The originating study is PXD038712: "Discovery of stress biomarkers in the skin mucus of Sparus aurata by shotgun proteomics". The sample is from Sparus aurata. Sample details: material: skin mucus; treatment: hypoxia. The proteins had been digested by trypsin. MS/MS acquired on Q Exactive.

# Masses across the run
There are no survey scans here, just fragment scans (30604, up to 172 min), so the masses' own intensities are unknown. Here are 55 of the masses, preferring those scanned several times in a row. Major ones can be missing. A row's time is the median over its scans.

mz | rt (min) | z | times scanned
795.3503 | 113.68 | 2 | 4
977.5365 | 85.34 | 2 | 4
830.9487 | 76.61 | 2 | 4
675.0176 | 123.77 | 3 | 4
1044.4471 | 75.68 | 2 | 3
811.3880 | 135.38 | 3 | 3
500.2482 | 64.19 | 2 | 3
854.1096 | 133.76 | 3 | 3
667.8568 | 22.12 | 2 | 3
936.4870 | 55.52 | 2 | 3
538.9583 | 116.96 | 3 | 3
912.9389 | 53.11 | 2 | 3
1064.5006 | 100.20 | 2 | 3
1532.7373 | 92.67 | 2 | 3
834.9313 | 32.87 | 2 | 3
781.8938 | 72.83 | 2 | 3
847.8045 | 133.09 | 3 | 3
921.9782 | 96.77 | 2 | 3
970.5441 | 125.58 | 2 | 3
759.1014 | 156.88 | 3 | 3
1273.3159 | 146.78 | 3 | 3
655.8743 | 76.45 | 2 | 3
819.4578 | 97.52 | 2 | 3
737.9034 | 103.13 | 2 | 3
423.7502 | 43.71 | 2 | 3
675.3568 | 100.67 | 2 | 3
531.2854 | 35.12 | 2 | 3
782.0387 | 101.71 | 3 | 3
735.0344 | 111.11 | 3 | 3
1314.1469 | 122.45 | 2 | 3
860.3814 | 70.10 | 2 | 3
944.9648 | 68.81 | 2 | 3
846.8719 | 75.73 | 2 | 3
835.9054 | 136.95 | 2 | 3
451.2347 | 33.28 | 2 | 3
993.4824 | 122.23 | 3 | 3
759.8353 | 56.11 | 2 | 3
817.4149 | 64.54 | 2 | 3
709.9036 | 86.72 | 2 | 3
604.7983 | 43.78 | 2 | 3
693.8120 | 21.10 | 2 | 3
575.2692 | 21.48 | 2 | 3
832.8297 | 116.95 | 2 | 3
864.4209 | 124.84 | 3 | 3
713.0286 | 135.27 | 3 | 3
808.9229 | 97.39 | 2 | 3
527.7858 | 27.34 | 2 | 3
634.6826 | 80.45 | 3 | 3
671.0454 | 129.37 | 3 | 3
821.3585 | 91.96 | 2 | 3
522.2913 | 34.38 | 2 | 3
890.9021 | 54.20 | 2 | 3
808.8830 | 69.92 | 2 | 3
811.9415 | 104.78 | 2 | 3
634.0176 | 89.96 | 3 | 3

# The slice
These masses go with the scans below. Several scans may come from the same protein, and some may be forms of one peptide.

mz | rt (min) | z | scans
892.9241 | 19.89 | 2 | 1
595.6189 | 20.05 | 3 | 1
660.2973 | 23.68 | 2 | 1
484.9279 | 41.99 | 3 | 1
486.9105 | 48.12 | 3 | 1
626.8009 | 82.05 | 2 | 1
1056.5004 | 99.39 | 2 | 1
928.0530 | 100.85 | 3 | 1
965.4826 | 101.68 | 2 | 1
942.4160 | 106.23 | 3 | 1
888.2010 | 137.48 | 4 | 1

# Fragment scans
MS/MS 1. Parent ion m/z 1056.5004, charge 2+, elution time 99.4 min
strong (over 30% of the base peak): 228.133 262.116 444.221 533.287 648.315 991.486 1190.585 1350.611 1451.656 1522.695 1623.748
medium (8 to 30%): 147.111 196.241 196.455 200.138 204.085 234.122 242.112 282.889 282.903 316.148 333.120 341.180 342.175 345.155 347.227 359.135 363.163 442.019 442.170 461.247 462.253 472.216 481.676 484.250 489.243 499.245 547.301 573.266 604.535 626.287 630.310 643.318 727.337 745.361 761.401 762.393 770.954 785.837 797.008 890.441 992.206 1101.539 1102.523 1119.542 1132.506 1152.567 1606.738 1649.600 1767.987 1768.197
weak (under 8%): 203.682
Candidates, best first:
1) GGINFTATC[+57.0215]AQTELDADTVK - confident, 99%
What each peak is: y1 147.111, a3 200.138, b3 228.133, internal NF-CO 234.122, internal NF 262.116, internal DTV 316.148, internal ATC[+57.0215] 333.120, b4 342.175, internal NFT-H2O 345.155, y3 347.227, internal NFT 363.163, a5 461.247, y4 462.253, b5-NH3 472.216, b5 489.243, y5 533.287, b6-NH3 573.266, y6-H2O 630.310, b7-H2O 643.318, y6 648.315, y7 761.401, y8 890.441, y9 991.486, y10-H2O 1101.539, y10-NH3 1102.523, y10 1119.542, y11 1190.585, y12 1350.611, y13 1451.656, y14 1522.695, y15 1623.748

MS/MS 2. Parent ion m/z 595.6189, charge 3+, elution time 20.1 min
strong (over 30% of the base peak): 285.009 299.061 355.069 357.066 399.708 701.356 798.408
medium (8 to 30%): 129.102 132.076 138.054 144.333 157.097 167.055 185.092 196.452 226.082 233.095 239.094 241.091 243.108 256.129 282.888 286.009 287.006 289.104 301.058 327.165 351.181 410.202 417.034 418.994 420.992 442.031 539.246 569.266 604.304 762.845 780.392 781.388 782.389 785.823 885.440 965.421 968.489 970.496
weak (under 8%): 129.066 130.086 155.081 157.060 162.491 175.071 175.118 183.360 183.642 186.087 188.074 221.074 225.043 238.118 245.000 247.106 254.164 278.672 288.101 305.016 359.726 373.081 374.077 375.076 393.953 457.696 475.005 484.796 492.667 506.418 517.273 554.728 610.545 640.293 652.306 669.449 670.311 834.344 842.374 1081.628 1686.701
Candidates, best first:
1) NQPSAATETSPPSGQGQK - probable, 90%
What each peak is: y1-H2O 129.102, y1-NH3 130.086, b2-NH3 226.082, internal PSA-H2O 238.118, b2 243.108, internal PSA 256.129, internal PSAA 327.165, y7²⁺ 351.181, y8²⁺ 399.708, y5 517.273, b6 569.266, y6 604.304, b7-H2O 652.306, b7 670.311, y7 701.356, y8-H2O 780.392, y8-NH3 781.388, y8 798.408, y9 885.440

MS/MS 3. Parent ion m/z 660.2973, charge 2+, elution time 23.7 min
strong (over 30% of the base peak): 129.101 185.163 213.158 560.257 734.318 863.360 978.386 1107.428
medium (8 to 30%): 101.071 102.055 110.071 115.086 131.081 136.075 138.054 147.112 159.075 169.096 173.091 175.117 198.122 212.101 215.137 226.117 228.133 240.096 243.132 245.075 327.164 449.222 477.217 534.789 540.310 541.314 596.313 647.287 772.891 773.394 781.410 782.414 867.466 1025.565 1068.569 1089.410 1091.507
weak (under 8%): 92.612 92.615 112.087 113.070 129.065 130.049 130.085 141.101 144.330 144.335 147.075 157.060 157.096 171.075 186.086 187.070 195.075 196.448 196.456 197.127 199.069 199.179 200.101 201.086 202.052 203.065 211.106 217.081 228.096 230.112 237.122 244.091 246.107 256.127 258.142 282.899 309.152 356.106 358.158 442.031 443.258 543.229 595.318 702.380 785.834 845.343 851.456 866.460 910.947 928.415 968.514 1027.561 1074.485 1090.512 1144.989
Candidates, best first:
1) VLEDESSPQC[+57.0215]R - confident, 99%
What each peak is: imm. Q 101.071, imm. E 102.055, imm. R-NH3 112.087, y1 175.117, a2 185.163, b2 213.158, internal LED 358.158, y4-NH3 543.229, y4 560.257, y5 647.287, y6 734.318, y7-H2O 845.343, y7 863.360, y8 978.386, y9-H2O 1089.410, y9 1107.428

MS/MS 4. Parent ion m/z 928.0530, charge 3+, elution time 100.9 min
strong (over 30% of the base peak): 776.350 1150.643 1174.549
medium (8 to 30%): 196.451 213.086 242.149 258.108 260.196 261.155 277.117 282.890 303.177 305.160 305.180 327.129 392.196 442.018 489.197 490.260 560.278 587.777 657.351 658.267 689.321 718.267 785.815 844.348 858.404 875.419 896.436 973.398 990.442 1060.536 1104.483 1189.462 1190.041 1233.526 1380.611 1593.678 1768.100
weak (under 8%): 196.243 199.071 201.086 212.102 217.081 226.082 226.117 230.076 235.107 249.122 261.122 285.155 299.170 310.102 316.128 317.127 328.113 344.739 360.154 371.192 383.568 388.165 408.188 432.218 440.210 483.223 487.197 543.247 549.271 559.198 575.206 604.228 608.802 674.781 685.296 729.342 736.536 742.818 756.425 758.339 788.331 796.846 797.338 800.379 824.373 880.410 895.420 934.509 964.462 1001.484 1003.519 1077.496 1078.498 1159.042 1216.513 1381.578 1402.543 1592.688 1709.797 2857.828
Candidates, best first: not identified

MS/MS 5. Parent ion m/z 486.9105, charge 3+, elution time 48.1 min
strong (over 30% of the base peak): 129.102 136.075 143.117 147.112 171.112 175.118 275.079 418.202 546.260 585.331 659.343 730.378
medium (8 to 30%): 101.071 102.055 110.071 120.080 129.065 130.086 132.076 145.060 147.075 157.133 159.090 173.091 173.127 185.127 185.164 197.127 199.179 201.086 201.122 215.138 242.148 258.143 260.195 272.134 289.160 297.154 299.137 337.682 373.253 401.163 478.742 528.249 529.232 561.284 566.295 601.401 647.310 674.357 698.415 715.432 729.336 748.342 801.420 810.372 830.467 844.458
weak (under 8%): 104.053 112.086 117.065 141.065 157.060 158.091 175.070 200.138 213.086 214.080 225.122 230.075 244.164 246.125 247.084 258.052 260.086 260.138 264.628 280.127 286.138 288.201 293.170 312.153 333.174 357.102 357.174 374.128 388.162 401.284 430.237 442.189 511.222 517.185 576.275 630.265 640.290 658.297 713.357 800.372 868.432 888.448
Candidates, best first:
1) VALGDDSAAIQENR - confident, 99%
What each peak is: imm. Q 101.071, imm. E 102.055, imm. R-NH3 112.086, a2 143.117, y1-NH3 158.091, b2 171.112, y1 175.118, internal ALG 242.148, y4-H2O²⁺ 264.628, y2-NH3 272.134, internal LGD 286.138, y2 289.160, internal ALGD 357.174, internal LGDD 401.163, y3 418.202, y4-H2O 528.249, y4-NH3 529.232, y4 546.260, b7-H2O 640.290, b7 658.297, y5 659.343, y6-NH3 713.357, b8 729.336, y6 730.378, b9 800.372, y7 801.420, y8 888.448

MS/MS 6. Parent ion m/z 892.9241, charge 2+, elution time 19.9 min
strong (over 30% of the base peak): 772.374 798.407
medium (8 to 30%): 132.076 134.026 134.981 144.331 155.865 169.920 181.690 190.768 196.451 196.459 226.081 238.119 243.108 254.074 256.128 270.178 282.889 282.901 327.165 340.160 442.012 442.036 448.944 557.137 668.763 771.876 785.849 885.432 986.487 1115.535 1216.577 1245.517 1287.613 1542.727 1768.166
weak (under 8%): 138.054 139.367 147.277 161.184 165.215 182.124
Same neutral mass as scan 2, at another charge and at about the same time. Shared peaks include that scan's b2, y8 and y9.
Candidates, best first:
1) NQPSAATETSPPSGQGQK - probable, 90%
What each peak is: b2-NH3 226.081, internal PSA-H2O 238.119, b2 243.108, internal PSA 256.128, internal PSAA 327.165, b3 340.160, y16²⁺ 771.876, y16²⁺ M+1 772.374, y8 798.407, y9 885.432, y10 986.487, y11 1115.535, y12 1216.577, y13 1287.613, y16 1542.727

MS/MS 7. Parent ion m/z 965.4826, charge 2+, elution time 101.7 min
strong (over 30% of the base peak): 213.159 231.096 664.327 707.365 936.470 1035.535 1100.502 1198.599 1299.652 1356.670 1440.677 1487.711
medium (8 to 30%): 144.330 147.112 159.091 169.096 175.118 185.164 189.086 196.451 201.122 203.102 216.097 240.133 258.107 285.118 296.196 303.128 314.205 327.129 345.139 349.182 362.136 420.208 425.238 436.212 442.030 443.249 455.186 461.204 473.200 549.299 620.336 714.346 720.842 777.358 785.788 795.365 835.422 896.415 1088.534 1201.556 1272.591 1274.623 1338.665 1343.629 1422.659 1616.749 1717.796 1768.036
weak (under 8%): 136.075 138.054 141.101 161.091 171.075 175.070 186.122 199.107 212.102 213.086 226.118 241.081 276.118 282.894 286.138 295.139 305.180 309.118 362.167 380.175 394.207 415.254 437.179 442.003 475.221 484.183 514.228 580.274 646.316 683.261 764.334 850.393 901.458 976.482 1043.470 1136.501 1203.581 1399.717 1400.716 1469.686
Candidates, best first:
1) LVTEMGTYVTQSALSSSR - confident, 99%
What each peak is: imm. Y 136.075, internal SS 175.070, y1 175.118, a2 185.164, internal VT 201.122, internal TE-CO 203.102, internal TE-H2O 213.086, b2 213.159, internal QS 216.097, internal TE 231.096, b3-H2O 296.196, b3 314.205, y3 349.182, internal TEM 362.136, a4 415.254, b4-H2O 425.238, y4 436.212, b4 443.249, internal VTEM 461.204, y5 549.299, y6 620.336, y7 707.365, b7-H2O 714.346, y8 835.422, y16-H2O²⁺ 850.393, y9 936.470, b9-H2O 976.482, y10 1035.535, y11 1198.599, y12 1299.652, y13-H2O 1338.665, y13 1356.670, y14-H2O 1469.686, y14 1487.711, y15 1616.749, y16 1717.796

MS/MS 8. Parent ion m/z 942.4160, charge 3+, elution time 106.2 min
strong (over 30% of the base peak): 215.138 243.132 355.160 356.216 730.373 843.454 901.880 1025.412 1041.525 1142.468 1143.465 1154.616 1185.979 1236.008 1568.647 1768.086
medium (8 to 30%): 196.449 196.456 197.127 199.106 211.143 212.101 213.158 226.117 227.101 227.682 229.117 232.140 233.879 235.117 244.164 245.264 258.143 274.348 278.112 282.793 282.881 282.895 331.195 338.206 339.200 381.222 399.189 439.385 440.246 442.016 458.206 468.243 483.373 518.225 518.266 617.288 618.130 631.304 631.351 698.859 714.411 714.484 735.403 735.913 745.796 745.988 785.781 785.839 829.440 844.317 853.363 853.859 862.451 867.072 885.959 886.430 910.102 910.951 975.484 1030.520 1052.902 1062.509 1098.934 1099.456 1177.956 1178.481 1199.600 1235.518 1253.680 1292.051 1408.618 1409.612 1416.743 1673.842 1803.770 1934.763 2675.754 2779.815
Candidates, best first:
1) EIIVSSFSC[+57.0215]PHC[+57.0215]C[+57.0215]WSNTEIQSAGR - confident, 99%
What each peak is: a2 215.138, y2 232.140, b2 243.132, b3-H2O 338.206, b3 356.216, y5 518.266, y6 631.351, y14²⁺ 853.363, y14²⁺ M+1 853.859, y15²⁺ 901.880, y9 975.484, y17²⁺ 1025.412, y10 1062.509, y18²⁺ 1098.934, y19²⁺ 1142.468, y20²⁺ 1185.979, y21²⁺ 1235.518, y22²⁺ 1292.051, y12 1408.618, y12 M+1 1409.612, y13 1568.647

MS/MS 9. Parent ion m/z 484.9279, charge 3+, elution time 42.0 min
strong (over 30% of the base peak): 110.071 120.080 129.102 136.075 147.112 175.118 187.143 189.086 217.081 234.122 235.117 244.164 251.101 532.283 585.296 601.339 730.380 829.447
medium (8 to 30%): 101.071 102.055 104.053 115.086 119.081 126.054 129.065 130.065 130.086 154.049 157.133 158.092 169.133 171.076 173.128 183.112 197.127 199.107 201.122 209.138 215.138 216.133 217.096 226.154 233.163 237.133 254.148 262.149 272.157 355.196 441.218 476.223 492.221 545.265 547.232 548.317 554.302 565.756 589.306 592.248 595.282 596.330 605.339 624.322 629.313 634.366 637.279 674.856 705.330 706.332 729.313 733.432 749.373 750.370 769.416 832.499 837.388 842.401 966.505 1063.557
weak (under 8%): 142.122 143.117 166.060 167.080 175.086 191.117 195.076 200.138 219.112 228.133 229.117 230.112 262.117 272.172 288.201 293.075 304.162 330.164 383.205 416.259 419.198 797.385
Candidates, best first:
1) NFKPHVEGQQIR - confident, 99%
What each peak is: imm. Q 101.071, imm. E 102.055, imm. H 110.071, imm. F 120.080, y1-NH3 158.092, y1 175.118, a2 234.122, b2 262.117, y2 288.201, y3 416.259, y9²⁺ 532.283, y10²⁺ 596.330, y5 601.339, b5 624.322, y6 730.380, y7 829.447, y8 966.505, y9 1063.557

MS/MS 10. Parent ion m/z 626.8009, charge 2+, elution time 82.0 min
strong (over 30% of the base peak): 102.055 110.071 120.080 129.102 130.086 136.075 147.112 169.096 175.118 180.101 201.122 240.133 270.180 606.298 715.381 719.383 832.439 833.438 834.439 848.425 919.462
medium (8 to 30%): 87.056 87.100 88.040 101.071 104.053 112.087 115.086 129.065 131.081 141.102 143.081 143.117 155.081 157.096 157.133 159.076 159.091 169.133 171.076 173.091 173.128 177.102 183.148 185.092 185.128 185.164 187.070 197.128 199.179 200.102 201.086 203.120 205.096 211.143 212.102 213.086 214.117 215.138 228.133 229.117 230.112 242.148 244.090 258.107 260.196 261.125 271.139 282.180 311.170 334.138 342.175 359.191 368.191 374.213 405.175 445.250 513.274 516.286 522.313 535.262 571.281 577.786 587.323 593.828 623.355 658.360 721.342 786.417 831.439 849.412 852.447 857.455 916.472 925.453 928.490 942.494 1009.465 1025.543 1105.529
Candidates, best first:
1) FGEAELAC[+57.0215]SLR - confident, 99%
What each peak is: imm. E 102.055, imm. R-NH3 112.087, imm. F 120.080, y1 175.118, a2 177.102, b2 205.096, b3 334.138, b4 405.175, y4 535.262, y5 606.298, y6 719.383, y7 848.425, y8 919.462, y10 1105.529

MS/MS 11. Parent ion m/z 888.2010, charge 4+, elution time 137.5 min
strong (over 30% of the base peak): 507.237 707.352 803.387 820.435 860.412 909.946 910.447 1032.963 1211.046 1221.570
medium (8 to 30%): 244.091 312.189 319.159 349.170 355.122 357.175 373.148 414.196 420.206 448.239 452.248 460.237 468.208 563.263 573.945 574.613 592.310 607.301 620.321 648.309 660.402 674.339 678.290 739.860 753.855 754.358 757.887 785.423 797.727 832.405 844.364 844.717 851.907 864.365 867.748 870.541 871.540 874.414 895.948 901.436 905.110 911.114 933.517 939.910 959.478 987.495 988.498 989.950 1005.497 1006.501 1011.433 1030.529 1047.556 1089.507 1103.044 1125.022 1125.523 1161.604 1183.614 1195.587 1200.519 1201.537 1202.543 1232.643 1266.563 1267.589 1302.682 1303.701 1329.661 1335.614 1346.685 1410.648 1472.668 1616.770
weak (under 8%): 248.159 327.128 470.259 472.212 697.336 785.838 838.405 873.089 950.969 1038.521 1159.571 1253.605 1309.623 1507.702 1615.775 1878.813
Candidates, best first:
1) TPLSAAAHTHPVYC[+57.0215]VNVVGTQNANNLISISTDGK - confident, 99%
What each peak is: b3 312.189, y3 319.159, y4 420.206, b5-H2O 452.248, b5 470.259, y5 507.237, b16³⁺ 573.945, b12²⁺ 592.310, y6 620.321, y7 707.352, b14²⁺ 753.855, b14²⁺ M+1 754.358, b15²⁺ 803.387, y8 820.435, b16²⁺ 860.412, b25³⁺ 873.089, b17-NH3²⁺ 901.436, b17²⁺ 909.946, b17²⁺ M+1 910.447, y9 933.517, b18-NH3²⁺ 950.969, b18²⁺ 959.478, b10 987.495, b10 M+1 988.498, y10-NH3 1030.529, b20²⁺ 1038.521, y10 1047.556, b22²⁺ 1159.571, y11 1161.604, b12 1183.614, y12 1232.643, y13-NH3 1329.661, b13 1346.685, y16-NH3 1615.775, y16-NH3 M+1 1616.770

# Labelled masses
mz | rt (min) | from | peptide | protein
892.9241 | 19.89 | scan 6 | NQPSAATETSPPSGQGQK | si:ch73-173p19.1
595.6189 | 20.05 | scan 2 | NQPSAATETSPPSGQGQK | si:ch73-173p19.1
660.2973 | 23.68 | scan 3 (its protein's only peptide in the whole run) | VLEDESSPQC[+57.0215]R | gcfc2 (rests on one peptide)
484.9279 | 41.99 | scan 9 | NFKPHVEGQQIR | Interferon-induced protein 44-like (A0A671TXC7)
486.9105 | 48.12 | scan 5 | VALGDDSAAIQENR | GOT1
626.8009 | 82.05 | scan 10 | FGEAELAC[+57.0215]SLR | si:ch73-173p19.1
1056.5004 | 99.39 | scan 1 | GGINFTATC[+57.0215]AQTELDADTVK | DRG1
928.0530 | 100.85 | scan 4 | not assigned | -
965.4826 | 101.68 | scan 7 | LVTEMGTYVTQSALSSSR | COPB1
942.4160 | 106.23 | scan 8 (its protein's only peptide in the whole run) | EIIVSSFSC[+57.0215]PHC[+57.0215]C[+57.0215]WSNTEIQSAGR | zpr1 (rests on one peptide)
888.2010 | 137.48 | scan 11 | TPLSAAAHTHPVYC[+57.0215]VNVVGTQNANNLISISTDGK | DYNC1I2

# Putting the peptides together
- Scans 2, 6 and 10: 2 peptides of Si:ch73-173p19.1 (si:ch73-173p19.1, A0A671YFL1). These scans cover residues 163-180 and 243-253 of its 922 residues.